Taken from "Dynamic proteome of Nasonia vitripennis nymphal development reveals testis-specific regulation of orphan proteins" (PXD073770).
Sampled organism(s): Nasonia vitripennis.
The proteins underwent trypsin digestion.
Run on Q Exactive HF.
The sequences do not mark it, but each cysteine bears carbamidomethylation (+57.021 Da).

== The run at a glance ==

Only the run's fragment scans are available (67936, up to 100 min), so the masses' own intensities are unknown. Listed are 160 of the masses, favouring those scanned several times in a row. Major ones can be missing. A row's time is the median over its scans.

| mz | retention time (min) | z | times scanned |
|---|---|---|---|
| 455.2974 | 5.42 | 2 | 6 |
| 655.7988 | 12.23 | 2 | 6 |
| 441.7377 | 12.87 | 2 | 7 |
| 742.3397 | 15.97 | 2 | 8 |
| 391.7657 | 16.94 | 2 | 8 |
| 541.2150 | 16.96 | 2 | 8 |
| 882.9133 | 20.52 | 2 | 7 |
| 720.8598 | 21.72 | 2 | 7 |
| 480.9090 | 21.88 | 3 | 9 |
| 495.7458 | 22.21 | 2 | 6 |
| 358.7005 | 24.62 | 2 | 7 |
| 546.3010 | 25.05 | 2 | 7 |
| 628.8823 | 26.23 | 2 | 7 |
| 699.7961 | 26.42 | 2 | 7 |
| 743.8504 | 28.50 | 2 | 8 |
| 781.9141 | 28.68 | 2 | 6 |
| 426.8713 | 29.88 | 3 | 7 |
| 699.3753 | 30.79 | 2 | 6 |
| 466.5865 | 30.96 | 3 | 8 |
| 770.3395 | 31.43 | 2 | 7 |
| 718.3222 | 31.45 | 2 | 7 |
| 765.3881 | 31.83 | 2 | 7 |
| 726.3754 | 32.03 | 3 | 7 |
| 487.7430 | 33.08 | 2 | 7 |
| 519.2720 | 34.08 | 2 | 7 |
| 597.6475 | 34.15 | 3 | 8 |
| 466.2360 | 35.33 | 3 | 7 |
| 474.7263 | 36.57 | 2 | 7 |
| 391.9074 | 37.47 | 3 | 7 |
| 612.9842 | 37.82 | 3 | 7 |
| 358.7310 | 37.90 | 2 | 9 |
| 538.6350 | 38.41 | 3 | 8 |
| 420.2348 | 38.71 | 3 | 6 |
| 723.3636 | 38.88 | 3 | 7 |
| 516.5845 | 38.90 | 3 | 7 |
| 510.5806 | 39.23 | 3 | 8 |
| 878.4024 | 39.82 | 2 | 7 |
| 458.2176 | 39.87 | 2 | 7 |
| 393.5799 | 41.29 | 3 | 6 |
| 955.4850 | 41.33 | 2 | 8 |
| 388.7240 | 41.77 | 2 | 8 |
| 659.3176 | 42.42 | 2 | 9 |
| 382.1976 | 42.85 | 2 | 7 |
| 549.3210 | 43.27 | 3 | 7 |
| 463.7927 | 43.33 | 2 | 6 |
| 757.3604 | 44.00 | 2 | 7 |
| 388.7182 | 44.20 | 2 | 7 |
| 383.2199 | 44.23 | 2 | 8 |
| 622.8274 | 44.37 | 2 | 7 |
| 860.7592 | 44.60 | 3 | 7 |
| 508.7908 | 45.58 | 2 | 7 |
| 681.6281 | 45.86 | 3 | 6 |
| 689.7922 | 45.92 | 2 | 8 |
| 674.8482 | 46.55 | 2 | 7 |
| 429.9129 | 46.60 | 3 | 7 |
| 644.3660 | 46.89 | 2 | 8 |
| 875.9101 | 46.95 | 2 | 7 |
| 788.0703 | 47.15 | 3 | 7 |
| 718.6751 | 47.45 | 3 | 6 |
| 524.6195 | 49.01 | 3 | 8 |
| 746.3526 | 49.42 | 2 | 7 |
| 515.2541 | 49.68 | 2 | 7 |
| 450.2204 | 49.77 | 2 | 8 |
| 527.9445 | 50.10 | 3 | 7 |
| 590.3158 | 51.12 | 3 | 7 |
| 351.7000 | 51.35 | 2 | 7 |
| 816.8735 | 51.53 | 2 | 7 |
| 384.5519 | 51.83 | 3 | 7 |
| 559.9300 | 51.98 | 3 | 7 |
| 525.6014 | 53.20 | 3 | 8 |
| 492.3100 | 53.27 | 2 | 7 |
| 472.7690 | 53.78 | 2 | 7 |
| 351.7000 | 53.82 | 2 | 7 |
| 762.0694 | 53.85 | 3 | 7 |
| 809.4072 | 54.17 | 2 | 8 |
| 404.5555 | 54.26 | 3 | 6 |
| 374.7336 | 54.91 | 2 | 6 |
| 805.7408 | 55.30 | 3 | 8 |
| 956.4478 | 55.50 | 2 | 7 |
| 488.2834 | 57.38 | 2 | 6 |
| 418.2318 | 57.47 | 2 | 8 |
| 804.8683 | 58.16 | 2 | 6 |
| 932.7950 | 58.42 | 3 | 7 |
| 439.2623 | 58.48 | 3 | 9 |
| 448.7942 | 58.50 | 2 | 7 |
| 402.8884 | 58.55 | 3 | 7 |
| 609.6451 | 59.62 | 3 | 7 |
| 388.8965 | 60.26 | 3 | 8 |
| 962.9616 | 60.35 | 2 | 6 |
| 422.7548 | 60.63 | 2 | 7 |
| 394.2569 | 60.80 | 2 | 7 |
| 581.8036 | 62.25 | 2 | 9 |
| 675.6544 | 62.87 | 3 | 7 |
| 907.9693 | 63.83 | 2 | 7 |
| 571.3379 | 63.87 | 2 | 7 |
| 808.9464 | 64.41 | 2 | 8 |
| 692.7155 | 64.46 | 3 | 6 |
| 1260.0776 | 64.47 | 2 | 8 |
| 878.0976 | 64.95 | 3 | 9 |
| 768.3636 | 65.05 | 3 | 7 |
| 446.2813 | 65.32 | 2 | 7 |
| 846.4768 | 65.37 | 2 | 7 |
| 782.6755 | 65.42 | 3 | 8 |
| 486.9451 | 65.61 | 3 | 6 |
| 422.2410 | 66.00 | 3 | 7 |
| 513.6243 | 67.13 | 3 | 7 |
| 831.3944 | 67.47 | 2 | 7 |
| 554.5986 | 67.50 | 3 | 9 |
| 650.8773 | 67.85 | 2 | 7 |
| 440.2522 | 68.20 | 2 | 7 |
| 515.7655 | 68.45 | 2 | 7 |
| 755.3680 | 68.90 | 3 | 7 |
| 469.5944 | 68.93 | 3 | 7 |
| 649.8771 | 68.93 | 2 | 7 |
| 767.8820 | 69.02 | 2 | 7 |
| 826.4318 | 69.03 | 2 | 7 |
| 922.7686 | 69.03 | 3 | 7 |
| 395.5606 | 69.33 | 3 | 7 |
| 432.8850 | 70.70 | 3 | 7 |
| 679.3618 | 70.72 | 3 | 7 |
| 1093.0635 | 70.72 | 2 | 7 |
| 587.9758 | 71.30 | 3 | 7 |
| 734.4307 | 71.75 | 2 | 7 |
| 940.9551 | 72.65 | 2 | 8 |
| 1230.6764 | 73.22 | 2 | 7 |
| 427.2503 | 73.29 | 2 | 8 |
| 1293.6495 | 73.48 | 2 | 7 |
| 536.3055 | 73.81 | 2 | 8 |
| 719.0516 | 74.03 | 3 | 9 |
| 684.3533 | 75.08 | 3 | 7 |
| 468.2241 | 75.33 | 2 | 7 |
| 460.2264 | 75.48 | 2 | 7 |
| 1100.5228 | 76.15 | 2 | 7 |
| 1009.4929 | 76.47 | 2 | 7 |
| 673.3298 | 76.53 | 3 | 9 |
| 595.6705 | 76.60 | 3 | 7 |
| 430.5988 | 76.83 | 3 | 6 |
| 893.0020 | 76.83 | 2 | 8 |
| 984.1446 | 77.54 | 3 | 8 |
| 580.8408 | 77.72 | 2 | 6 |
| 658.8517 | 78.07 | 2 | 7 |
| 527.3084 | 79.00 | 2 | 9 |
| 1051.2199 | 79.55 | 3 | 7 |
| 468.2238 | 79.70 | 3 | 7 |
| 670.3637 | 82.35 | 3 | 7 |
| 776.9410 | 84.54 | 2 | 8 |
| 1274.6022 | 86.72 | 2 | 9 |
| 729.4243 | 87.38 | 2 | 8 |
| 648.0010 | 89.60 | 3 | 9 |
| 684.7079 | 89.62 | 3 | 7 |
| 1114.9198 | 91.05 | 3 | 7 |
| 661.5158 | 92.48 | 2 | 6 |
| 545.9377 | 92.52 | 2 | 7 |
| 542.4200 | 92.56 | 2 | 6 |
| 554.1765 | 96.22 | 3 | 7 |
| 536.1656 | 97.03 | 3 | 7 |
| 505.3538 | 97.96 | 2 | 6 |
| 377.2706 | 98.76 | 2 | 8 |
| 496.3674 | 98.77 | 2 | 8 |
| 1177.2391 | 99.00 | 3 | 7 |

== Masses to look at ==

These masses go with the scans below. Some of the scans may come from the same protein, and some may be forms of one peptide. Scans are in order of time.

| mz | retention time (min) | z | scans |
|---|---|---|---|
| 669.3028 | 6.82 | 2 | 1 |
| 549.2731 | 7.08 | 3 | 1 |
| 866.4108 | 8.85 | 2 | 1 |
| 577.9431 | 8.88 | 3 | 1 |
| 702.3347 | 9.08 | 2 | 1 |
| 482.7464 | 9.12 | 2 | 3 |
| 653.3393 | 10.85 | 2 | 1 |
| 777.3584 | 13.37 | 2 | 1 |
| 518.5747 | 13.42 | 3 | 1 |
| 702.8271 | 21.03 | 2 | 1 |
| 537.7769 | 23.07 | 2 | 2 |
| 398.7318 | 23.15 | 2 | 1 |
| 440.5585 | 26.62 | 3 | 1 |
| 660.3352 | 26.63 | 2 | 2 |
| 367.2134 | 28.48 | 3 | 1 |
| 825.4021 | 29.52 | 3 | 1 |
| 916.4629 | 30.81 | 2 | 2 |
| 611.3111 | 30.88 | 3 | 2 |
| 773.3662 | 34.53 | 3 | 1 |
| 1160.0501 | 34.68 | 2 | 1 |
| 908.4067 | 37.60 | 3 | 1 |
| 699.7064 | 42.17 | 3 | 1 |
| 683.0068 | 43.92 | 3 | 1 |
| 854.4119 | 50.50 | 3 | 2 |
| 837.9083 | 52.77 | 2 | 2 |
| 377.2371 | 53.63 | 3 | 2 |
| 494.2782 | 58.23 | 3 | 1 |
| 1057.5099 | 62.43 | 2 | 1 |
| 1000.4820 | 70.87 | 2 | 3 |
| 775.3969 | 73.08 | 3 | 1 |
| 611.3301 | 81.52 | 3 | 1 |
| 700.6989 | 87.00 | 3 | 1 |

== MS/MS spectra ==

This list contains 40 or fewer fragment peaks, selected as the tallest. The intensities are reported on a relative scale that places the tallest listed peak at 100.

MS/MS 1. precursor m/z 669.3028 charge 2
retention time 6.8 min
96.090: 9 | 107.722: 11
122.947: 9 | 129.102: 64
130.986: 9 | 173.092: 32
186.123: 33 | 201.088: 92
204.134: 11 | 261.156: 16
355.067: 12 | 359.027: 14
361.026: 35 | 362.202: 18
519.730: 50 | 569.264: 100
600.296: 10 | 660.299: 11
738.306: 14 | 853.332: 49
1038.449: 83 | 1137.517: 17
Fragment ions: 204.134 is y2 +GK; 261.156 is y3 +G; 362.202 is y4 +T; 738.306 is y7 +SCE; 853.332 is y8 +D; 1038.449 is y10 +GK; 519.730 is y10^2; 1137.517 is y11 +V; 569.264 is y11^2; 201.088 is b2 +AE; 600.296 is b6; 129.102 is y1-H2O; 186.123 is y2-H2O; 173.092 is a2; 660.299 is precursor-H2O^2
Match: AEVGKDSCETGGK
How sure: 99%

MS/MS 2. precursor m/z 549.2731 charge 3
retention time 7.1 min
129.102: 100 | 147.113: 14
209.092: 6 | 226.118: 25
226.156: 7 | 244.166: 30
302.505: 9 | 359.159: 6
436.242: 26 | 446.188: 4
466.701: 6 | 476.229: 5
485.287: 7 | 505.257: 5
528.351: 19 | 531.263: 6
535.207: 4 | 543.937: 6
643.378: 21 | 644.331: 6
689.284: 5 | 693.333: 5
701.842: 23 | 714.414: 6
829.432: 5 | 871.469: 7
Fragment ions: 147.113 is y1 +K; 244.166 is y2 +P; 528.351 is y5 +GVK; 643.378 is y6 +D; 714.414 is y7 +A; 644.331 is y13^2; 701.842 is y14^2 +D; 359.159 is b3 +DKD; 446.188 is b4 +S; 466.701 is b9^2; 129.102 is y1-H2O; 226.156 is y2-H2O; 693.333 is y14-NH3^2; 226.118 is b2-H2O
Match: DKDSKDGADADGVKPK
How sure: 99%

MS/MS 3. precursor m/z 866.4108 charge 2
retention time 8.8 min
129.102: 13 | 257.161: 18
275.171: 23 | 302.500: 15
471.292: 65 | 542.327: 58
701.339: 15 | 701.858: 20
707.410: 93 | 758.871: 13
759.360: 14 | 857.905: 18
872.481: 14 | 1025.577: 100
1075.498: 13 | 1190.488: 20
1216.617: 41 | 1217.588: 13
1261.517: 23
Fragment ions: 275.171 is y2 +QK; 471.292 is y4 +PV; 542.327 is y5 +A; 872.481 is y8 +KSD; 1216.617 is y11 +SEQ; 701.339 is y13^2 +GQ; 758.871 is y14^2 +D; 1190.488 is b11; 1261.517 is b12 +A; 129.102 is y1-H2O; 257.161 is y2-H2O; 857.905 is precursor-NH3^2
Match: SQDGQSEQKSDAPVQK
How sure: 90%

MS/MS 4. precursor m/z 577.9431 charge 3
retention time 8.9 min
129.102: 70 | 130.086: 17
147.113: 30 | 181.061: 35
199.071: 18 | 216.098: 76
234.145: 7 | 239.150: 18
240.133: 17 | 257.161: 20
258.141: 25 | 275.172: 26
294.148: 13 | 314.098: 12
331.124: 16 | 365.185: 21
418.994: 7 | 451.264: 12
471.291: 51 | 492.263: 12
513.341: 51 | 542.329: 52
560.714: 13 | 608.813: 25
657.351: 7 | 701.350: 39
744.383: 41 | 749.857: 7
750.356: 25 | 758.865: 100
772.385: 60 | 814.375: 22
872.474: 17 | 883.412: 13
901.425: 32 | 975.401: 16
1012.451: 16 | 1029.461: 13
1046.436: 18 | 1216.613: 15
Same neutral mass as scan 3, in a different charge state and at about the same time. The peaks in common include that scan's y2, y4, y5, y8, y11, y13^2 and y14^2.
Fragment ions: 147.113 is y1 +K; 275.172 is y2 +Q; 471.291 is y4 +PV; 542.329 is y5 +A; 657.351 is y6 +D; 744.383 is y7 +S; 872.474 is y8 +K; 1216.613 is y11 +SEQ; 608.813 is y11^2; 701.350 is y13^2 +GQ; 758.865 is y14^2 +D; 216.098 is b2 +SQ; 331.124 is b3 +D; 129.102 is y1-H2O; 130.086 is y1-NH3; 257.161 is y2-H2O; 258.141 is y2-NH3; 492.263 is y9-NH3^2; 749.857 is y14-H2O^2; 750.356 is y14-NH3^2; 814.375 is y15-NH3^2; 199.071 is b2-NH3; 314.098 is b3-NH3
Match: SQDGQSEQKSDAPVQK
How sure: 99%

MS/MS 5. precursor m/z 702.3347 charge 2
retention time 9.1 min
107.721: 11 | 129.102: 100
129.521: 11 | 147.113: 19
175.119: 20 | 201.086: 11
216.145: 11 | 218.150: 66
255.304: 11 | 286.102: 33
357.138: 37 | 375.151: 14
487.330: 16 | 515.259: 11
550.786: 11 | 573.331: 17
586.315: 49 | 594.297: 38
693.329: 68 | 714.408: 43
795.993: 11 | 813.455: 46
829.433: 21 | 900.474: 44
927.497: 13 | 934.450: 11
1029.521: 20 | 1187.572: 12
Fragment ions: 147.113 is y1 +K; 218.150 is y2 +A; 586.315 is y6; 714.408 is y7 +K; 829.433 is y8 +D; 900.474 is y9 +A; 1029.521 is y10 +E; 515.259 is y10^2; 550.786 is y11^2 +A; 1187.572 is y12 +S; 594.297 is y12^2; 375.151 is b4; 129.102 is y1-H2O; 286.102 is b3-H2O; 357.138 is b4-H2O; 693.329 is precursor-H2O^2; 201.086 is int AE
Match: ESSAEADKPAAEAK
How sure: 99%

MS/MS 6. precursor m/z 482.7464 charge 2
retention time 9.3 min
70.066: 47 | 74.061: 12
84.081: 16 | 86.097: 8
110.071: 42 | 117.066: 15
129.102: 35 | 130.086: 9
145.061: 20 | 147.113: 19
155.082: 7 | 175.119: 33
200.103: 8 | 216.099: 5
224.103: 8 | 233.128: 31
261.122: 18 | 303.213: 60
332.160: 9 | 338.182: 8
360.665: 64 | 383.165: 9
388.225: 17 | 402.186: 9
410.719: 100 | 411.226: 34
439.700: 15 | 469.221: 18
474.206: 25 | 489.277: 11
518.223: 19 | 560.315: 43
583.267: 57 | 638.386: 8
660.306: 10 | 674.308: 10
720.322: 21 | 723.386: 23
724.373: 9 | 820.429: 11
Fragment ions: 175.119 is y1 +R; 303.213 is y2 +K; 489.277 is y4 +AD; 560.315 is y5 +A; 820.429 is y7 +PY; 410.719 is y7^2; 145.061 is b2 +GS; 224.103 is b3-H2O; 117.066 is a2; 233.128 is int PY-CO; 261.122 is int PY; 332.160 is int PYA; 518.223 is int PYAAD; 70.066 is Imm-P; 84.081 is Imm-K-NH3
Match: GSPYAADKR
How sure: 99%
Probably co-isolated: SGTHNMYR (2+, m/z 483.22): 338.182 is y2; 383.165 is b4; 469.221 is y3; 583.267 is y4; 720.322 is y5

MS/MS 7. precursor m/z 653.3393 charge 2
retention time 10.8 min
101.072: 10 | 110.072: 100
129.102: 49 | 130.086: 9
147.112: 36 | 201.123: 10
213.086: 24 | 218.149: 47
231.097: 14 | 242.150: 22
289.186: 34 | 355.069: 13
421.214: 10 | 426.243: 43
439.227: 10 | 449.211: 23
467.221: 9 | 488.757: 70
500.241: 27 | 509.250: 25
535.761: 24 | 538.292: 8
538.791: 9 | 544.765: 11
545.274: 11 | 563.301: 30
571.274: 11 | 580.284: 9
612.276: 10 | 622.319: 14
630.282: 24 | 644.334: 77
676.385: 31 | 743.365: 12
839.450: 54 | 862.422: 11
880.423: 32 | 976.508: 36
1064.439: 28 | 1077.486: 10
Fragment ions: 147.112 is y1 +K; 218.149 is y2 +A; 289.186 is y3 +A; 426.243 is y4 +H; 563.301 is y5 +H; 676.385 is y6 +L; 839.450 is y7 +Y; 976.508 is y8 +H; 488.757 is y8^2; 538.292 is y9^2 +V; 231.097 is b2 +ET; 467.221 is b4 +VH; 630.282 is b5 +Y; 743.365 is b6 +L; 880.423 is b7 +H; 509.250 is b8^2 +H; 544.765 is b9^2 +A; 580.284 is b10^2 +A; 129.102 is y1-H2O; 130.086 is y1-NH3; 201.123 is y2-NH3; 213.086 is b2-H2O; 449.211 is b4-H2O; 612.276 is b5-H2O; 862.422 is b7-H2O; 500.241 is b8-H2O^2; 535.761 is b9-H2O^2; 571.274 is b10-H2O^2; 439.227 is a4; 644.334 is precursor-H2O^2; 110.072 is Imm-H; 538.791 is y9^2 isotope
Match: ETVHYLHHAAK
How sure: 99%

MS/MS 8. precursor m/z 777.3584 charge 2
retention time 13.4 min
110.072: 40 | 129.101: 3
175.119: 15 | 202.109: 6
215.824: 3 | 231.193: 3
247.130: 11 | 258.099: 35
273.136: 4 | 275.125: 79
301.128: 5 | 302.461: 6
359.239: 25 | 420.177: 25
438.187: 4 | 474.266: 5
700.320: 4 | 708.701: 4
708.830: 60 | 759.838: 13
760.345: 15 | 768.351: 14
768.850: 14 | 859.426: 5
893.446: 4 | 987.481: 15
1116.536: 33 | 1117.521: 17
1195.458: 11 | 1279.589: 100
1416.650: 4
Fragment ions: 175.119 is y1 +R; 359.239 is y3 +IA; 474.266 is y4 +D; 859.426 is y7 +QQE; 987.481 is y8 +Q; 1116.536 is y9 +E; 1279.589 is y10 +Y; 1416.650 is y11 +H; 708.830 is y11^2; 275.125 is b2 +HH; 438.187 is b3 +Y; 700.320 is y11-NH3^2; 420.177 is b3-H2O; 247.130 is a2; 768.351 is precursor-H2O^2; 768.850 is precursor-NH3^2; 273.136 is int HY-CO; 301.128 is int HY; 110.072 is Imm-H
Match: HHYEQQQEDIAR
How sure: 99%

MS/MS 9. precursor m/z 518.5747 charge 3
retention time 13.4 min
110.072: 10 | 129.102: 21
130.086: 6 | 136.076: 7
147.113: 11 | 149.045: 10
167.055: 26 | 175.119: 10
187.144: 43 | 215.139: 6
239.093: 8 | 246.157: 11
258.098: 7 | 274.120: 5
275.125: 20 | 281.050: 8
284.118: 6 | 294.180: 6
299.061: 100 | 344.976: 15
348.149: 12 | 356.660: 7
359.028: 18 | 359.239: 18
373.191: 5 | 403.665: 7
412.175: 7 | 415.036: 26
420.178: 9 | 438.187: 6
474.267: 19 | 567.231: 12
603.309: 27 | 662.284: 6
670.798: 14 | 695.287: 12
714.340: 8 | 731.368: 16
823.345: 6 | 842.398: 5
Same neutral mass as scan 8, at another charge and at about the same time. Recurring here: scan 8's b2, b3, y1, y3 and y4.
Fragment ions: 175.119 is y1 +R; 246.157 is y2 +A; 359.239 is y3 +I; 474.267 is y4 +D; 603.309 is y5 +E; 731.368 is y6 +Q; 275.125 is b2 +HH; 438.187 is b3 +Y; 567.231 is b4 +E; 284.118 is b4^2; 695.287 is b5 +Q; 348.149 is b5^2; 823.345 is b6 +Q; 412.175 is b6^2; 714.340 is y6-NH3; 842.398 is y7-NH3; 420.178 is b3-H2O; 403.665 is b6-NH3^2; 110.072 is Imm-H; 136.076 is Imm-Y
Match: HHYEQQQEDIAR
How sure: 99%

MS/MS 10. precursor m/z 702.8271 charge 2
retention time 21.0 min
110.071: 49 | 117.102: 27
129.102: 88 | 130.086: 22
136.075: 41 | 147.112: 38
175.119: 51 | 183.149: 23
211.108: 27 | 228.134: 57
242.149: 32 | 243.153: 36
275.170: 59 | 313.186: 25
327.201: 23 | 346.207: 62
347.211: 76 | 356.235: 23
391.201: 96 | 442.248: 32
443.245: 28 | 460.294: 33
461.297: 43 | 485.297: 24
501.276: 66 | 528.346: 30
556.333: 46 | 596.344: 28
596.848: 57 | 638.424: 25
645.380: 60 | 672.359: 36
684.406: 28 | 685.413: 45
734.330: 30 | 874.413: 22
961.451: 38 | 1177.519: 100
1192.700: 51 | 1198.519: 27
Fragment ions: 175.119 is y1 +R; 672.359 is y6; 874.413 is y8 +SD; 961.451 is y9 +S; 1177.519 is y11 +SE; 228.134 is b2 +VQ; 211.108 is b2-NH3; 110.071 is Imm-H
Match: VQSESSDGFGHVR
How sure: 90%

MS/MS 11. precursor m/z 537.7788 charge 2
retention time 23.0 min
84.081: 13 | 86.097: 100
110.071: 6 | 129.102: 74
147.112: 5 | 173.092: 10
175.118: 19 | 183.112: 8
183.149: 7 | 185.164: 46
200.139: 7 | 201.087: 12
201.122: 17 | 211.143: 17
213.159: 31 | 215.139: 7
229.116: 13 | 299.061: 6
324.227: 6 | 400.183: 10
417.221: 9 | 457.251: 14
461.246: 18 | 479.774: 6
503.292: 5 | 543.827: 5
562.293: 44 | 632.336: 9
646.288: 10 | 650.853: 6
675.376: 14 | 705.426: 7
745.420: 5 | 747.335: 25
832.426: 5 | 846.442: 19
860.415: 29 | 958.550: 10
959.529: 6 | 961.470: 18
Fragment ions: 175.118 is y1 +R; 461.246 is y4 +GTQ; 562.293 is y5 +T; 675.376 is y6 +I; 846.442 is y8 +GN; 961.470 is y9 +D; 229.116 is b2 +ID; 400.183 is b4 +GN; 201.122 is a2; 215.139 is int IT; 86.097 is Imm-L/I
Match: IDGNITGTQR
How sure: 99%
Probably co-isolated: IVITNDQNR (2+, m/z 536.79): 213.159 is b2; 417.221 is y3; 646.288 is y5; 747.335 is y6; 860.415 is y7

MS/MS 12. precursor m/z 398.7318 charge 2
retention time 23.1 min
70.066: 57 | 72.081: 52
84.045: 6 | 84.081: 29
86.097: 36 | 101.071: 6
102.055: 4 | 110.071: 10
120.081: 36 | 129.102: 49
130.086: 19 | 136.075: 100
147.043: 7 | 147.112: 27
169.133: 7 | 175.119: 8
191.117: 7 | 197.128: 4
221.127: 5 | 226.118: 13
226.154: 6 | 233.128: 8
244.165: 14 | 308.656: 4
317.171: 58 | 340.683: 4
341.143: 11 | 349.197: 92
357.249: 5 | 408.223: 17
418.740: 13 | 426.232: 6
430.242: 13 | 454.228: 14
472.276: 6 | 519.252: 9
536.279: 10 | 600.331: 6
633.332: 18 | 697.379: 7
Fragment ions: 147.112 is y1 +K; 244.165 is y2 +P; 357.249 is y3 +L; 472.276 is y4 +D; 600.331 is y5 +Q; 349.197 is y6^2 +P; 197.128 is b2 +VP; 129.102 is y1-H2O; 130.086 is y1-NH3; 226.154 is y2-H2O; 340.683 is y6-NH3^2; 169.133 is a2; 226.118 is int PQ; 341.143 is int PQD; 454.228 is int PQDL; 70.066 is Imm-P; 72.081 is Imm-V; 84.045 is Imm-Q-NH3; 84.081 is Imm-K-NH3; 86.097 is Imm-L/I; 101.071 is Imm-Q
Match: VPQDLPK
How sure: 99%

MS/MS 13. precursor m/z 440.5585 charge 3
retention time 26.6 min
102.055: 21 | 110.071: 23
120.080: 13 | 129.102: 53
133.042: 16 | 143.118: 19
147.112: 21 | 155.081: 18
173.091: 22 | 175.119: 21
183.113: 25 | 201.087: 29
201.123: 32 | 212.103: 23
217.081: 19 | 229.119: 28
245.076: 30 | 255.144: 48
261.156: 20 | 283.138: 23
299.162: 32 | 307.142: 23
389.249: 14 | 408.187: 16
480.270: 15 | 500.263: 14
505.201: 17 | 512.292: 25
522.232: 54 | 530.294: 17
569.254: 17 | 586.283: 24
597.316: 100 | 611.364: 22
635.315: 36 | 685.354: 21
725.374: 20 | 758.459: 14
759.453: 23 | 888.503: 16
Fragment ions: 147.112 is y1 +K; 307.142 is y2 +C; 408.187 is y3 +T; 522.232 is y4 +N; 635.315 is y5 +I; 586.283 is b5; 685.354 is b6 +V; 129.102 is y1-H2O; 505.201 is y4-NH3; 569.254 is b5-NH3; 133.042 is Imm-C(cam)
Match: DKVDQVINTCK
How sure: 99%

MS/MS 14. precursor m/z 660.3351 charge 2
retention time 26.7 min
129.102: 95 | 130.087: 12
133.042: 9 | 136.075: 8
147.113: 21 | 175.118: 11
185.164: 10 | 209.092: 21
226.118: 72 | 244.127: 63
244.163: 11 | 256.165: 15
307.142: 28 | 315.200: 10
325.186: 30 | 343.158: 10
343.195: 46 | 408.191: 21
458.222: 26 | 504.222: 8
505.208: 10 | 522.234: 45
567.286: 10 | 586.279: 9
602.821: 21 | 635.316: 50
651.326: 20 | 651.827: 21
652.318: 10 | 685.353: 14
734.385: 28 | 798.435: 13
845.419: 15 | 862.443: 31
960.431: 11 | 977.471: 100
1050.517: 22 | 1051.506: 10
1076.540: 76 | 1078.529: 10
Same neutral mass as scan 13, in a different charge state and at about the same time. The peaks in common include that scan's b5, b6, y1, y2, y3, y4 and y5.
Fragment ions: 147.113 is y1 +K; 307.142 is y2 +C; 408.191 is y3 +T; 522.234 is y4 +N; 635.316 is y5 +I; 734.385 is y6 +V; 862.443 is y7 +Q; 977.471 is y8 +D; 1076.540 is y9 +V; 602.821 is y10^2 +K; 244.127 is b2 +DK; 343.195 is b3 +V; 458.222 is b4 +D; 586.279 is b5 +Q; 685.353 is b6 +V; 798.435 is b7 +I; 129.102 is y1-H2O; 130.087 is y1-NH3; 504.222 is y4-H2O; 505.208 is y4-NH3; 845.419 is y7-NH3; 226.118 is b2-H2O; 325.186 is b3-H2O; 315.200 is a3; 651.326 is precursor-H2O^2; 651.827 is precursor-NH3^2; 343.158 is int VDQ; 133.042 is Imm-C(cam)
Match: DKVDQVINTCK
How sure: 99%

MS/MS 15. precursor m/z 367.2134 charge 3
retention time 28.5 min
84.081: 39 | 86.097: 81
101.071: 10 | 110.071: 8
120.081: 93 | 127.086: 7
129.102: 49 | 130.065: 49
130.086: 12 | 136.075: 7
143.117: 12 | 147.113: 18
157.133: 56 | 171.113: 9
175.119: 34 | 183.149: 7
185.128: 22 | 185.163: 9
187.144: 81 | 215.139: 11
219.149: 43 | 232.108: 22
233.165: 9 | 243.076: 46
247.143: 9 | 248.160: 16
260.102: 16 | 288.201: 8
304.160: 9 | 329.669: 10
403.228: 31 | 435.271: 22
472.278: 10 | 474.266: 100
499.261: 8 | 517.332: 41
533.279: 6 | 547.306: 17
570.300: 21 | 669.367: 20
Fragment ions: 147.113 is y1 +K; 499.261 is y4 +SHQ; 570.300 is y5 +A; 669.367 is y6 +V; 247.143 is b2 +FV; 129.102 is y1-H2O; 130.086 is y1-NH3; 219.149 is a2; 84.081 is Imm-K-NH3; 86.097 is Imm-L/I; 101.071 is Imm-Q; 110.071 is Imm-H; 120.081 is Imm-F
Match: FVALVASHQK
How sure: 99%

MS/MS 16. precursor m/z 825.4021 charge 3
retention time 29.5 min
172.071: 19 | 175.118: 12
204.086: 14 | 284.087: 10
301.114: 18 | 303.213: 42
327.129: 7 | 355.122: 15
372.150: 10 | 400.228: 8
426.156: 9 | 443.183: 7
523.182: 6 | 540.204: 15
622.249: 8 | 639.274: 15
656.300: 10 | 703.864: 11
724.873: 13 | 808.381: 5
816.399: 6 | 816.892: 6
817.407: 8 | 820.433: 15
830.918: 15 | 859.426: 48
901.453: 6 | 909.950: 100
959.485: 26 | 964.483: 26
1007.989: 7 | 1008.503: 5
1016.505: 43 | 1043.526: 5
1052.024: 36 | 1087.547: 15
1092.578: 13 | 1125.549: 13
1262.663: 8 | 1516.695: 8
Against scan 6, the neutral mass is about 1509.71 Da heavier. Shared peaks include scan 6's y1, y2 and y7.
Fragment ions: 175.118 is y1 +R; 303.213 is y2 +K; 820.433 is y7; 964.483 is y9 +GS; 1092.578 is y10 +K; 724.873 is y14^2; 830.918 is y16^2 +PD; 859.426 is y17^2 +G; 909.950 is y18^2 +T; 959.485 is y19^2 +V; 1016.505 is y20^2 +N; 1052.024 is y21^2 +A; 1087.547 is y22^2 +A; 172.071 is b2 +GN; 301.114 is b3 +E; 372.150 is b4 +A; 443.183 is b5 +A; 656.300 is b7 +NV; 400.228 is y3-H2O; 1007.989 is y20-NH3^2; 284.087 is b3-NH3; 355.122 is b4-NH3; 426.156 is b5-NH3; 540.204 is b6-NH3; 639.274 is b7-NH3; 327.129 is int GPDG
Match: GNEAANVTGPDGEAVKGSPYAADKR
How sure: 99%

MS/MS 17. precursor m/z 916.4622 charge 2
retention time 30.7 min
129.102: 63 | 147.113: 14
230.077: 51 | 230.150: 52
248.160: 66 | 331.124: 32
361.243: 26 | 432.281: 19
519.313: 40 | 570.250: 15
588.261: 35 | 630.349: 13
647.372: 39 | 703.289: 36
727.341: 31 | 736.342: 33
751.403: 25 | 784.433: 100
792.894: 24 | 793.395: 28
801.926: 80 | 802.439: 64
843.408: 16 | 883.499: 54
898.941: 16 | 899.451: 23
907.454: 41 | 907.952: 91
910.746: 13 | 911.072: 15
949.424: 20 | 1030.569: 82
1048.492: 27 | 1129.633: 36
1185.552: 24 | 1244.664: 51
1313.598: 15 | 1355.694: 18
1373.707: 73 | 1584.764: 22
Fragment ions: 147.113 is y1 +K; 248.160 is y2 +T; 361.243 is y3 +I; 432.281 is y4 +A; 519.313 is y5 +S; 647.372 is y6 +Q; 784.433 is y7 +H; 883.499 is y8 +V; 1030.569 is y9 +F; 1129.633 is y10 +V; 1244.664 is y11 +D; 1373.707 is y12 +E; 751.403 is y13^2 +K; 801.926 is y14^2 +T; 230.077 is b2 +ND; 331.124 is b3 +T; 588.261 is b5 +KE; 703.289 is b6 +D; 949.424 is b8 +VF; 1048.492 is b9 +V; 1185.552 is b10 +H; 736.342 is b13^2 +QSA; 1584.764 is b14 +I; 843.408 is b15^2 +T; 129.102 is y1-H2O; 230.150 is y2-H2O; 630.349 is y6-NH3; 1355.694 is y12-H2O; 570.250 is b5-H2O; 727.341 is b13-H2O^2; 907.454 is precursor-H2O^2; 907.952 is precursor-NH3^2
Match: NDTKEDVFVHQSAITK
How sure: 99%

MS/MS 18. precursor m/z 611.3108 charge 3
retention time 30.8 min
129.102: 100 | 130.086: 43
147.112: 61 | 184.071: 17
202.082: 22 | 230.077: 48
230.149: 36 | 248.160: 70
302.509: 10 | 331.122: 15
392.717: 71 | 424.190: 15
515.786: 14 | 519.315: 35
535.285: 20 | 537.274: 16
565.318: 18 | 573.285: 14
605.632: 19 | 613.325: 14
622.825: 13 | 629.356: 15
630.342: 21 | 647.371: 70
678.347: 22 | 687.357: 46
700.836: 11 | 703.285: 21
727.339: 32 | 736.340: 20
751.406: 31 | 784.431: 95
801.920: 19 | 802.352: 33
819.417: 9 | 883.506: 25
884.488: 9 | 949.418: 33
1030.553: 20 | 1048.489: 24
Same neutral mass as scan 17, in a different charge state and at about the same time. Recurring here: scan 17's y2, y5, y6, y7, y8, y9, y13^2 and y14^2.
Fragment ions: 147.112 is y1 +K; 248.160 is y2 +T; 519.315 is y5 +SAI; 647.371 is y6 +Q; 784.431 is y7 +H; 392.717 is y7^2; 883.506 is y8 +V; 1030.553 is y9 +F; 515.786 is y9^2; 565.318 is y10^2 +V; 622.825 is y11^2 +D; 687.357 is y12^2 +E; 751.406 is y13^2 +K; 801.920 is y14^2 +T; 230.077 is b2 +ND; 331.122 is b3 +T; 703.285 is b6 +KED; 802.352 is b7 +V; 949.418 is b8 +F; 1048.489 is b9 +V; 700.836 is b12^2 +HQS; 736.340 is b13^2 +A; 129.102 is y1-H2O; 130.086 is y1-NH3; 230.149 is y2-H2O; 629.356 is y6-H2O; 630.342 is y6-NH3; 678.347 is y12-H2O^2; 727.339 is b13-H2O^2; 202.082 is a2; 605.632 is precursor-NH3^3; 424.190 is int HQSA
Match: NDTKEDVFVHQSAITK
How sure: 99%

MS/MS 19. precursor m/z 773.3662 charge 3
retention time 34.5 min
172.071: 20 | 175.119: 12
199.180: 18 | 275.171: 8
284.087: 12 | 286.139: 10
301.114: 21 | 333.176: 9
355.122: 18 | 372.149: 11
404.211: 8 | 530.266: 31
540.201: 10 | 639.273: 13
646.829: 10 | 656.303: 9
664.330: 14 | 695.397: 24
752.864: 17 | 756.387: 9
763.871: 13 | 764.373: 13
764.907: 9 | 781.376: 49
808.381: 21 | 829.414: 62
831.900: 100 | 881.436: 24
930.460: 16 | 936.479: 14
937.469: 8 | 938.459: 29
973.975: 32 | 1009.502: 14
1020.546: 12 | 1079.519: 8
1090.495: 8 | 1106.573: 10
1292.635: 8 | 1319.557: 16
Relative to scan 16, this peptide measures about 156.11 Da lighter. Shared peaks include scan 16's b2, b3, b4 and b7. Moved by the same mass, divided by the ion's charge: that scan's y7 to 664.330 (y6 here), y9 to 808.381 (y8 here), y10 to 936.479 (y9 here), y14^2 to 646.829 (y13^2 here), y16^2 to 752.864 (y15^2 here).
Fragment ions: 333.176 is y3 +ADK; 404.211 is y4 +A; 664.330 is y6 +PY; 808.381 is y8 +GS; 936.479 is y9 +K; 1106.573 is y11 +AV; 1292.635 is y13 +GE; 646.829 is y13^2; 752.864 is y15^2 +PD; 781.376 is y16^2 +G; 831.900 is y17^2 +T; 881.436 is y18^2 +V; 938.459 is y19^2 +N; 973.975 is y20^2 +A; 1009.502 is y21^2 +A; 172.071 is b2 +GN; 301.114 is b3 +E; 372.149 is b4 +A; 656.303 is b7 +ANV; 284.087 is b3-NH3; 355.122 is b4-NH3; 540.201 is b6-NH3; 639.273 is b7-NH3
Match: GNEAANVTGPDGEAVKGSPYAADK
How sure: 99%

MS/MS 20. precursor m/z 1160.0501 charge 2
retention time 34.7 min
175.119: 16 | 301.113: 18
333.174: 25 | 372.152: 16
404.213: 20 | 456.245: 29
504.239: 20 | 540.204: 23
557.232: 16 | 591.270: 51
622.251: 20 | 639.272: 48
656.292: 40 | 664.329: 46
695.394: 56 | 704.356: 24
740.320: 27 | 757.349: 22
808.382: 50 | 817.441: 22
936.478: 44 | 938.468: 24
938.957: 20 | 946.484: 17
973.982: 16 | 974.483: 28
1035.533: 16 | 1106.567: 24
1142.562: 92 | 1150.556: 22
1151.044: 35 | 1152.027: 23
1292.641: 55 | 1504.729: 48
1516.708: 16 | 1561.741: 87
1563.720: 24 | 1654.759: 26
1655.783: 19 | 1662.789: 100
Fragment ions: 333.174 is y3 +ADK; 404.213 is y4 +A; 664.329 is y6 +PY; 808.382 is y8 +GS; 936.478 is y9 +K; 1035.533 is y10 +V; 1106.567 is y11 +A; 1292.641 is y13 +GE; 1504.729 is y15 +PD; 1561.741 is y16 +G; 1662.789 is y17 +T; 938.468 is y19^2 +NV; 973.982 is y20^2 +A; 301.113 is b3 +GNE; 372.152 is b4 +A; 557.232 is b6 +AN; 656.292 is b7 +V; 757.349 is b8 +T; 1654.759 is b18; 540.204 is b6-NH3; 639.272 is b7-NH3; 740.320 is b8-NH3; 1150.556 is precursor-H2O^2; 1151.044 is precursor-NH3^2; 974.483 is y20^2 isotope
Match: GNEAANVTGPDGEAVKGSPYAADK at M+1
How sure: 99%

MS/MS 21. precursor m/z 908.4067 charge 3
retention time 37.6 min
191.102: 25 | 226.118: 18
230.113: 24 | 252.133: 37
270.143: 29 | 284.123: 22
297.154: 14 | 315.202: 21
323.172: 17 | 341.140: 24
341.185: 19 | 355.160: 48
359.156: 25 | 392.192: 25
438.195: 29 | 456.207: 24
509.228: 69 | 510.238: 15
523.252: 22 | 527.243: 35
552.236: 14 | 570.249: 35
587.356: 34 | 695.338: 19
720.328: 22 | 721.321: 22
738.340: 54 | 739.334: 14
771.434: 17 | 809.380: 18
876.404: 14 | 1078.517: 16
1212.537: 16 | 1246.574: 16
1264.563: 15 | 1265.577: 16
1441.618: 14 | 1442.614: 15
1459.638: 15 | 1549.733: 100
Fragment ions: 191.102 is y2 +TA; 1459.638 is y15; 284.123 is b3 +DAP; 355.160 is b4 +A; 456.207 is b5 +T; 527.243 is b6 +A; 695.338 is b8 +PA; 1264.563 is b13; 230.113 is y3-H2O; 359.156 is y4-H2O; 1441.618 is y15-H2O; 1442.614 is y15-NH3; 438.195 is b5-H2O; 509.228 is b6-H2O; 1246.574 is b13-H2O; 252.133 is int PAT-H2O; 270.143 is int PAT; 297.154 is int APQ; 523.252 is int PAPQE; 570.249 is int PQESQ; 1265.577 is b13 isotope
Match: DAPATAPAPQESQPAQNNASNNTAEGTA
How sure: 90%

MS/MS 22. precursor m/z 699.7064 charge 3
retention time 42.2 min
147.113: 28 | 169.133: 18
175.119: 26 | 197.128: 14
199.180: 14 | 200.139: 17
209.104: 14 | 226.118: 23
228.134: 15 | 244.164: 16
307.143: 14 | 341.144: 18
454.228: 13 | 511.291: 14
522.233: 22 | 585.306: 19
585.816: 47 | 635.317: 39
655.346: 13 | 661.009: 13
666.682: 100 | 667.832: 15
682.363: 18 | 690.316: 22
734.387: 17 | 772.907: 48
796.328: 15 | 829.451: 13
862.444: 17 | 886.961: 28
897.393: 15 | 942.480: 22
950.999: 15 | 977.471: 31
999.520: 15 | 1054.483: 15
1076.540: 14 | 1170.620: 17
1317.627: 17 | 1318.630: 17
Compared with scan 14, the neutral mass is about 777.44 Da heavier. Shared peaks include that scan's y1, y2, y4, y5, y6, y7, y8 and y9.
Fragment ions: 147.113 is y1 +K; 307.143 is y2 +C; 522.233 is y4 +NT; 635.317 is y5 +I; 734.387 is y6 +V; 862.444 is y7 +Q; 977.471 is y8 +D; 1076.540 is y9 +V; 772.907 is y13^2; 829.451 is y14^2 +L; 886.961 is y15^2 +D; 950.999 is y16^2 +Q; 999.520 is y17^2 +P; 666.682 is y17^3; 197.128 is b2 +VP; 511.291 is b9^2; 682.363 is b12^2 +VDQ; 942.480 is y16-NH3^2; 169.133 is a2; 200.139 is int QV-CO; 226.118 is int PQ; 228.134 is int QV; 341.144 is int PQD; 454.228 is int PQDL
Match: VPQDLPKDKVDQVINTCK
How sure: 99%

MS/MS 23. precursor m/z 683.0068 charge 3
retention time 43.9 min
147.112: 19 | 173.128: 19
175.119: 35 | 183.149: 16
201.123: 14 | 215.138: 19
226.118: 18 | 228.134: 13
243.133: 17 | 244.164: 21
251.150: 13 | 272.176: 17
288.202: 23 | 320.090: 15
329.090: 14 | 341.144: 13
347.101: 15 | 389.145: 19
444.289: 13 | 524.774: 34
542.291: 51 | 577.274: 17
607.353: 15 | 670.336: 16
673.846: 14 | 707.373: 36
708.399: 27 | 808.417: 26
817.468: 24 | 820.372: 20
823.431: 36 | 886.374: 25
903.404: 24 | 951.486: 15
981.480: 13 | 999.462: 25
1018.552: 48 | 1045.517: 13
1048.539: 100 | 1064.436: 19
Fragment ions: 175.119 is y1 +R; 444.289 is y4 +VVA; 607.353 is y5 +Y; 708.399 is y6 +T; 823.431 is y7 +D; 951.486 is y8 +Q; 1048.539 is y9 +P; 524.774 is y9^2; 886.374 is b8; 999.462 is b9 +I; 341.144 is int PQD
Match: NSQGAQHYIPQDTYVVAR
How sure: 90%
Probably co-isolated: EGCPITPGASFTK (2+, m/z 682.83): 147.112 is y1; 347.101 is b3; 707.373 is y7; 808.417 is y8; 1018.552 is y10

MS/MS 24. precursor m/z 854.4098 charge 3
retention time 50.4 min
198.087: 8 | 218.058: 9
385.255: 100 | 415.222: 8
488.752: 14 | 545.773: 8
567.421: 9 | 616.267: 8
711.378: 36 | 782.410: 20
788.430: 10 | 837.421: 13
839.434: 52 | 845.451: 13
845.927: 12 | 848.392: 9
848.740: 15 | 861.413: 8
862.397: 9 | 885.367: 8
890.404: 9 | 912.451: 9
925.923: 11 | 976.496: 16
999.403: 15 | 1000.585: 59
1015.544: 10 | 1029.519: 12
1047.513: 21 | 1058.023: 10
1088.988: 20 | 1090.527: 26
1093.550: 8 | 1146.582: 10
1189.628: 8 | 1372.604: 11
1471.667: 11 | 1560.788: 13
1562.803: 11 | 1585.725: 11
Fragment ions: 385.255 is y3 +PLR; 711.378 is y6 +PND; 782.410 is y7 +A; 839.434 is y8 +G; 976.496 is y9 +H; 488.752 is y9^2; 1090.527 is y10 +N; 545.773 is y10^2; 1189.628 is y11 +V; 1562.803 is y14 +PYL; 912.451 is y16^2 +FN; 1029.519 is y18^2 +PH; 1058.023 is y19^2 +G; 1093.550 is y20^2 +A; 218.058 is b2 +GC; 885.367 is b9; 999.403 is b10 +N; 1372.604 is b13 +PYL; 1471.667 is b14 +V; 1585.725 is b15 +N; 890.404 is b17^2 +HG; 925.923 is b18^2 +A; 1088.988 is b21^2 +PND; 848.392 is precursor-H2O^3; 848.740 is precursor-NH3^3
Match: GCASAGPHFNPYLVNHGAPNDPLR
How sure: 99%

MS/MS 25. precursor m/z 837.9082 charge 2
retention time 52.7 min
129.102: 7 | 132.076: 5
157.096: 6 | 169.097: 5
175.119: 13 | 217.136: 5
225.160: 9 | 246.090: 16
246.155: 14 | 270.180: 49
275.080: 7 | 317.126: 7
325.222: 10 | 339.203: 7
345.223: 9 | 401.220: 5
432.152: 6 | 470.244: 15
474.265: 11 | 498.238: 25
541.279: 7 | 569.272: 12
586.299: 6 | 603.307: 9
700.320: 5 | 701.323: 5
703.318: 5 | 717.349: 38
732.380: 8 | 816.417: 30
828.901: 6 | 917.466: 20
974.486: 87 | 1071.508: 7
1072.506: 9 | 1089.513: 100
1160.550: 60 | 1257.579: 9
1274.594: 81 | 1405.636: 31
Fragment ions: 175.119 is y1 +R; 246.155 is y2 +A; 345.223 is y3 +V; 474.265 is y4 +E; 603.307 is y5 +E; 717.349 is y6 +N; 816.417 is y7 +V; 917.466 is y8 +T; 974.486 is y9 +G; 1089.513 is y10 +D; 1160.550 is y11 +A; 1274.594 is y12 +N; 1405.636 is y13 +M; 703.318 is y13^2; 157.096 is b2 +VG; 270.180 is b3 +I; 401.220 is b4 +M; 586.299 is b6 +NA; 701.323 is b7 +D; 1072.506 is b11; 700.320 is y6-NH3; 1071.508 is y10-H2O; 498.238 is b5-NH3; 569.272 is b6-NH3; 129.102 is a2; 828.901 is precursor-H2O^2; 246.090 is int MN; 317.126 is int MNA; 432.152 is int MNAD
Match: VGIMNADGTVNEEVAR
How sure: 99%

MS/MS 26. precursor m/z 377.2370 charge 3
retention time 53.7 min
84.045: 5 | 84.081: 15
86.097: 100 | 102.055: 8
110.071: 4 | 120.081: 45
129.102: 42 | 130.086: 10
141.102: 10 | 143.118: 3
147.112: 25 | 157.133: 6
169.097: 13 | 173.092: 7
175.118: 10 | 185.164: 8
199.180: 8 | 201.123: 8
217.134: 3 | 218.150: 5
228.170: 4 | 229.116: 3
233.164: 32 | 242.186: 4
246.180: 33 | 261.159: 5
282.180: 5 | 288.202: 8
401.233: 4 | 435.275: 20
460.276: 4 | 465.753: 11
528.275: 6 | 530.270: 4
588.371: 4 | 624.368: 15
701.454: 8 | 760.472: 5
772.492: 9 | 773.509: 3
Fragment ions: 147.112 is y1 +K; 246.180 is y2 +V; 460.276 is y4 +VD; 588.371 is y5 +K; 701.454 is y6 +L; 772.492 is y7 +A; 435.275 is y8^2 +P; 261.159 is b2 +IF; 129.102 is y1-H2O; 130.086 is y1-NH3; 228.170 is y2-H2O; 233.164 is a2; 141.102 is int PA-CO; 169.097 is int PA; 242.186 is int LK; 282.180 is int PAL; 624.368 is int PALKVD; 84.081 is Imm-K-NH3; 86.097 is Imm-L/I; 120.081 is Imm-F
Match: IFPALKVDVK
How sure: 99%

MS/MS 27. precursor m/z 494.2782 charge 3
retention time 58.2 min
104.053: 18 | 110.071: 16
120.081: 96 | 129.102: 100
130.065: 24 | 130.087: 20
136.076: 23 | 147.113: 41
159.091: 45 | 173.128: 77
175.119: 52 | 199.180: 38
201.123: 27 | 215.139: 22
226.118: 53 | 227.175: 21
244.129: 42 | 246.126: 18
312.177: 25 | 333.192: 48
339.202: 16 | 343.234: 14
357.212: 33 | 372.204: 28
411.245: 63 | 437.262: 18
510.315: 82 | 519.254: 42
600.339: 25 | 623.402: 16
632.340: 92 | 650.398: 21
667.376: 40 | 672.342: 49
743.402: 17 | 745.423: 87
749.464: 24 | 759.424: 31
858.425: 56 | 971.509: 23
Fragment ions: 175.119 is y1 +R; 312.177 is y2 +H; 411.245 is y3 +V; 510.315 is y4 +V; 623.402 is y5 +L; 667.376 is y11^2; 672.342 is b6; 858.425 is b7 +W; 971.509 is b8 +L; 110.071 is Imm-H; 120.081 is Imm-F; 159.091 is Imm-W
Match: FGVRPDWLVVHR
How sure: 99%

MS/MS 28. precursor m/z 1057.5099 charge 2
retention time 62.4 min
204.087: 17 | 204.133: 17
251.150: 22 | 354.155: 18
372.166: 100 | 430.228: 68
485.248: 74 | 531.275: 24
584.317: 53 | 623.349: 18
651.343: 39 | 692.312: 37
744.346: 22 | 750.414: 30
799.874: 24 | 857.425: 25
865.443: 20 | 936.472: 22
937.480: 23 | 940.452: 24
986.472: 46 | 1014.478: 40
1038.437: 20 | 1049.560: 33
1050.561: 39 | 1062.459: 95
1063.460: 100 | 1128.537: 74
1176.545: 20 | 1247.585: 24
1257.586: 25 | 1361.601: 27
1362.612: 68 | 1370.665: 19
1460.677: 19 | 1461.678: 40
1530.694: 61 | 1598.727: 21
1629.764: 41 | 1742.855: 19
Fragment ions: 204.133 is y2 +GK; 430.228 is y4 +PE; 531.275 is y5 +T; 1128.537 is y10; 1257.586 is y11 +E; 1370.665 is y12 +L; 1530.694 is y13 +C; 1629.764 is y14 +V; 1742.855 is y15 +L; 940.452 is y16^2 +H; 372.166 is b3 +AYH; 485.248 is b4 +L; 584.317 is b5 +V; 744.346 is b6 +C; 857.425 is b7 +L; 986.472 is b8 +E; 354.155 is b3-H2O; 251.150 is int HL
Match: AYHLVCLEPELEETPEGK
How sure: 99%
Probably co-isolated: TLADLHVDALPASDGMNGASR (2+, m/z 1056.01): 651.343 is b6; 692.312 is y7; 750.414 is b7; 865.443 is b8; 936.472 is b9; 1049.560 is b10; 1062.459 is y11; 1361.601 is y14; 1460.677 is y15

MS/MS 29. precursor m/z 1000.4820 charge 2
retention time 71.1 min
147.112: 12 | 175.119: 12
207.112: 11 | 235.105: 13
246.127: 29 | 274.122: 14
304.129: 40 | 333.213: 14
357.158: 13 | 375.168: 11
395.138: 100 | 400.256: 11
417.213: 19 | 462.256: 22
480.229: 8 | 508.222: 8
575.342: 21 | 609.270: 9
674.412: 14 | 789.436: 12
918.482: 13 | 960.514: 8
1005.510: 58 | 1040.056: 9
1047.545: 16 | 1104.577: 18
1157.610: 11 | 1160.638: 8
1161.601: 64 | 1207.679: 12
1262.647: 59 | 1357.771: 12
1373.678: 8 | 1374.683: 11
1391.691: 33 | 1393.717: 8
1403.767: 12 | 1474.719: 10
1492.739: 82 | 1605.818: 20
Fragment ions: 147.112 is y1 +K; 333.213 is y3 +SV; 462.256 is y4 +E; 575.342 is y5 +I; 674.412 is y6 +V; 789.436 is y7 +D; 918.482 is y8 +E; 1005.510 is y9 +S; 1104.577 is y10 +V; 1161.601 is y11 +G; 1262.647 is y12 +T; 1391.691 is y13 +E; 1492.739 is y14 +T; 1605.818 is y15 +I; 235.105 is b2 +YA; 395.138 is b3 +C; 508.222 is b4 +I; 609.270 is b5 +T; 1373.678 is y13-H2O; 1474.719 is y14-H2O; 207.112 is a2; 480.229 is a4; 246.127 is int CI-CO; 274.122 is int CI; 357.158 is int CIT-H2O; 375.168 is int CIT; 1374.683 is y13-H2O isotope
Match: YACITETGVSEDVIESVK
How sure: 99%

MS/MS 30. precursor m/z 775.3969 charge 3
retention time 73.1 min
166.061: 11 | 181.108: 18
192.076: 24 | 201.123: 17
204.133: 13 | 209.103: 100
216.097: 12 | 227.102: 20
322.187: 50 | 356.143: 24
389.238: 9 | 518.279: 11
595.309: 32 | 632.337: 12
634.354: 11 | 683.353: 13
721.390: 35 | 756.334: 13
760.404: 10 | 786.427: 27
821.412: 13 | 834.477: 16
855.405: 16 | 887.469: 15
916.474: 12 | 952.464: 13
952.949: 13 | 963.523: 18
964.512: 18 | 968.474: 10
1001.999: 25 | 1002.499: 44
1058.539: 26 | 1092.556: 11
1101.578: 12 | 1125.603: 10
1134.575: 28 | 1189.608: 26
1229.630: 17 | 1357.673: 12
Fragment ions: 389.238 is y3 +LEK; 518.279 is y4 +E; 887.469 is y7 +QLQ; 1002.499 is y8 +D; 1101.578 is y9 +V; 1229.630 is y10 +Q; 1357.673 is y11 +Q; 821.412 is y13^2 +FH; 952.464 is y15^2 +FD; 1001.999 is y16^2 +V; 1058.539 is y17^2 +I; 209.103 is b2 +AH; 322.187 is b3 +I; 683.353 is b6 +VFD; 968.474 is b16^2; 181.108 is a2
Match: AHIVFDFHQQVDQLQELEK
How sure: 99%
Probably co-isolated: VSTSQGDKIFAPEEISAM(+15.99)VLGK (3+, m/z 775.07): 204.133 is y2; 634.354 is y6; 721.390 is y7; 834.477 is y8; 916.474 is b9; 1092.556 is y10; 1134.575 is b11; 1189.608 is y11

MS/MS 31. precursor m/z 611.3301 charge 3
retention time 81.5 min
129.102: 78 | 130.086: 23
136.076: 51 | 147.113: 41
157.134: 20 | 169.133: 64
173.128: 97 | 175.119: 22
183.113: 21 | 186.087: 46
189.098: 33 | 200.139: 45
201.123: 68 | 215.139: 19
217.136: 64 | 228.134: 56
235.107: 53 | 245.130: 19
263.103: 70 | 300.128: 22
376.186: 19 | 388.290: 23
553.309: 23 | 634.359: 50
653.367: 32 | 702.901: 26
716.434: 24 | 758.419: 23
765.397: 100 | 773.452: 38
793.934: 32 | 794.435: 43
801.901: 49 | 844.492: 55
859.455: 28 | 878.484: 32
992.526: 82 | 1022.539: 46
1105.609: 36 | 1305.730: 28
Fragment ions: 147.113 is y1 +K; 388.290 is y3 +LK; 634.359 is y5 +MD; 765.397 is y6 +M; 878.484 is y7 +I; 992.526 is y8 +N; 1105.609 is y9 +L; 553.309 is y9^2; 1305.730 is y11 +SL; 653.367 is y11^2; 702.901 is y12^2 +V; 300.128 is b4; 129.102 is y1-H2O; 130.086 is y1-NH3; 758.419 is y13-NH3^2
Match: GGGQQVSLLNIMMDLKK
How sure: 99%

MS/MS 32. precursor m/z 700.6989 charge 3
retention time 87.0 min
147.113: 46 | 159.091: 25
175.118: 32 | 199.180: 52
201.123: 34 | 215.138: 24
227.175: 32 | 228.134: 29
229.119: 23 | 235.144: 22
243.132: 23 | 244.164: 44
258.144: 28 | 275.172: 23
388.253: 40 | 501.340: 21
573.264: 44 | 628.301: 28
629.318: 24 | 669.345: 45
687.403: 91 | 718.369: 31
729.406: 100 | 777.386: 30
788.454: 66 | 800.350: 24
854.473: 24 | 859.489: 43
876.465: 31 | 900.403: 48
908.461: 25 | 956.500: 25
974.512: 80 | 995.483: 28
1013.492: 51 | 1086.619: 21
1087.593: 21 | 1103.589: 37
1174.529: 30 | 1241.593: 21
Fragment ions: 147.113 is y1 +K; 275.172 is y2 +Q; 388.253 is y3 +L; 501.340 is y4 +I; 687.403 is y6 +GE; 788.454 is y7 +T; 859.489 is y8 +A; 974.512 is y9 +D; 1087.593 is y10 +L; 573.264 is b6; 900.403 is b9 +PTE; 1013.492 is b10 +L; 1241.593 is b12 +LD; 258.144 is y2-NH3; 956.500 is y9-H2O; 995.483 is b10-H2O; 199.180 is int LL-CO; 201.123 is int LD-CO; 215.138 is int EL-CO; 227.175 is int LL; 229.119 is int LD; 243.132 is int EL; 669.345 is int PTELLD
Match: VGDGPFPTELLDATGEILQK
How sure: 99%

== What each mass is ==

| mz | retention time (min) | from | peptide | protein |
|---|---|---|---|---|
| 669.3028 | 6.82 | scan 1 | AEVGKDSCETGGK | OBP18 |
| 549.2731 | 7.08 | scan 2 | DKDSKDGADADGVKPK | Chromodomain-helicase-DNA-binding protein Mi-2 homolog (A0A7M7HD64) |
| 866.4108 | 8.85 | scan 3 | SQDGQSEQKSDAPVQK | CSD domain-containing protein (A0A7M7QLH7) |
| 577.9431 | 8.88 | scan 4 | SQDGQSEQKSDAPVQK | CSD domain-containing protein (A0A7M7QLH7) |
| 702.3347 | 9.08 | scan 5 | ESSAEADKPAAEAK | Chromodomain-helicase-DNA-binding protein Mi-2 homolog (A0A7M7HD64) |
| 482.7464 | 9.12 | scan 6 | GSPYAADKR | CSD domain-containing protein (A0A7M7QLH7) |
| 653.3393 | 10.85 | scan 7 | ETVHYLHHAAK | Adenylosuccinate synthetase (A0A7M7G2D9) |
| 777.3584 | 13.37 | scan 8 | HHYEQQQEDIAR | Chromodomain-helicase-DNA-binding protein Mi-2 homolog (A0A7M7HD64) |
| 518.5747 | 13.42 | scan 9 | HHYEQQQEDIAR | Chromodomain-helicase-DNA-binding protein Mi-2 homolog (A0A7M7HD64) |
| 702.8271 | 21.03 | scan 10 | VQSESSDGFGHVR | Uncharacterized protein (A0A7M6UG29) |
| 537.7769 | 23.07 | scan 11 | IDGNITGTQR | Chromodomain-helicase-DNA-binding protein Mi-2 homolog (A0A7M7HD64) |
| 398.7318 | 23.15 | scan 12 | VPQDLPK | OBP18 |
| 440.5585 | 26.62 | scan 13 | DKVDQVINTCK | OBP18 |
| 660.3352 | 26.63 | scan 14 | DKVDQVINTCK | OBP18 |
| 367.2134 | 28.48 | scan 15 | FVALVASHQK | Adenylosuccinate synthetase (A0A7M7G2D9) |
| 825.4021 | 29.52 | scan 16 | GNEAANVTGPDGEAVKGSPYAADKR | CSD domain-containing protein (A0A7M7QLH7) |
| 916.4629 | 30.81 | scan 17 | NDTKEDVFVHQSAITK | CSD domain-containing protein (A0A7M7QLH7) |
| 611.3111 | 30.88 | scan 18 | NDTKEDVFVHQSAITK | CSD domain-containing protein (A0A7M7QLH7) |
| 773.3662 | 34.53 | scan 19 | GNEAANVTGPDGEAVKGSPYAADK | CSD domain-containing protein (A0A7M7QLH7) |
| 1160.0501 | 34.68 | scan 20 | GNEAANVTGPDGEAVKGSPYAADK at M+1 | CSD domain-containing protein (A0A7M7QLH7) |
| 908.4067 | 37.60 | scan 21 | DAPATAPAPQESQPAQNNASNNTAEGTA | CSD domain-containing protein (A0A7M7QLH7) |
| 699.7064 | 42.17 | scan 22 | VPQDLPKDKVDQVINTCK | OBP18 |
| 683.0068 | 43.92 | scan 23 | NSQGAQHYIPQDTYVVAR | Uncharacterized protein (A0A7M6UG29) |
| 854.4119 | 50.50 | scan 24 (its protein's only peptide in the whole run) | GCASAGPHFNPYLVNHGAPNDPLR | superoxide dismutase (A0A7M7HAM1) (rests on one peptide) |
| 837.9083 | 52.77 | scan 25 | VGIMNADGTVNEEVAR | OBP18 |
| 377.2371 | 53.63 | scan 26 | IFPALKVDVK | Adenylosuccinate synthetase (A0A7M7G2D9) |
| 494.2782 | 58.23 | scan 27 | FGVRPDWLVVHR | Chromodomain-helicase-DNA-binding protein Mi-2 homolog (A0A7M7HD64) |
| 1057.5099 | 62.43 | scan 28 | AYHLVCLEPELEETPEGK | Chromodomain-helicase-DNA-binding protein Mi-2 homolog (A0A7M7HD64) |
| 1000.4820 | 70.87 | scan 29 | YACITETGVSEDVIESVK | OBP18 |
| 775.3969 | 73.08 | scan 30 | AHIVFDFHQQVDQLQELEK | Adenylosuccinate synthetase (A0A7M7G2D9) |
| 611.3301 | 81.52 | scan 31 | GGGQQVSLLNIMMDLKK | Chromodomain-helicase-DNA-binding protein Mi-2 homolog (A0A7M7HD64) |
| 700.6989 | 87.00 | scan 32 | VGDGPFPTELLDATGEILQK | Adenylosuccinate synthetase (A0A7M7G2D9) |

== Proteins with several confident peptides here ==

- Scans 1, 12, 13, 14, 22, 25 and 29: 6 peptides of Putative odorant binding protein 18 (OBP18, G8B1M3). These scans cover residues 32-49, 71-86 and 89-119 of its 134 residues.
- Scans 2, 5, 8, 9, 11, 27, 28 and 31: 7 peptides of Chromodomain-helicase-DNA-binding protein Mi-2 homolog (A0A7M7HD64). These scans cover residues 394-411, 599-610, 998-1014, 1093-1102, 1305-1316, 1654-1667 and 1740-1755 of its 2017 residues.
- Scans 3, 4, 6, 16, 17, 18, 19, 20 and 21: 6 peptides of CSD domain-containing protein (A0A7M7QLH7). These scans cover residues 88-103, 129-153 and 292-335 of its 335 residues.
- Scans 7, 15, 26, 30 and 32: 5 peptides of Adenylosuccinate synthetase (100116750, A0A7M7G2D9). These scans cover residues 137-155, 196-215, 234-244 and 304-323 of its 455 residues.
- Scans 10 and 23: 2 peptides of Uncharacterized protein (100122779, A0A7M6UG29). These scans cover residues 60-72 and 134-151 of its 203 residues.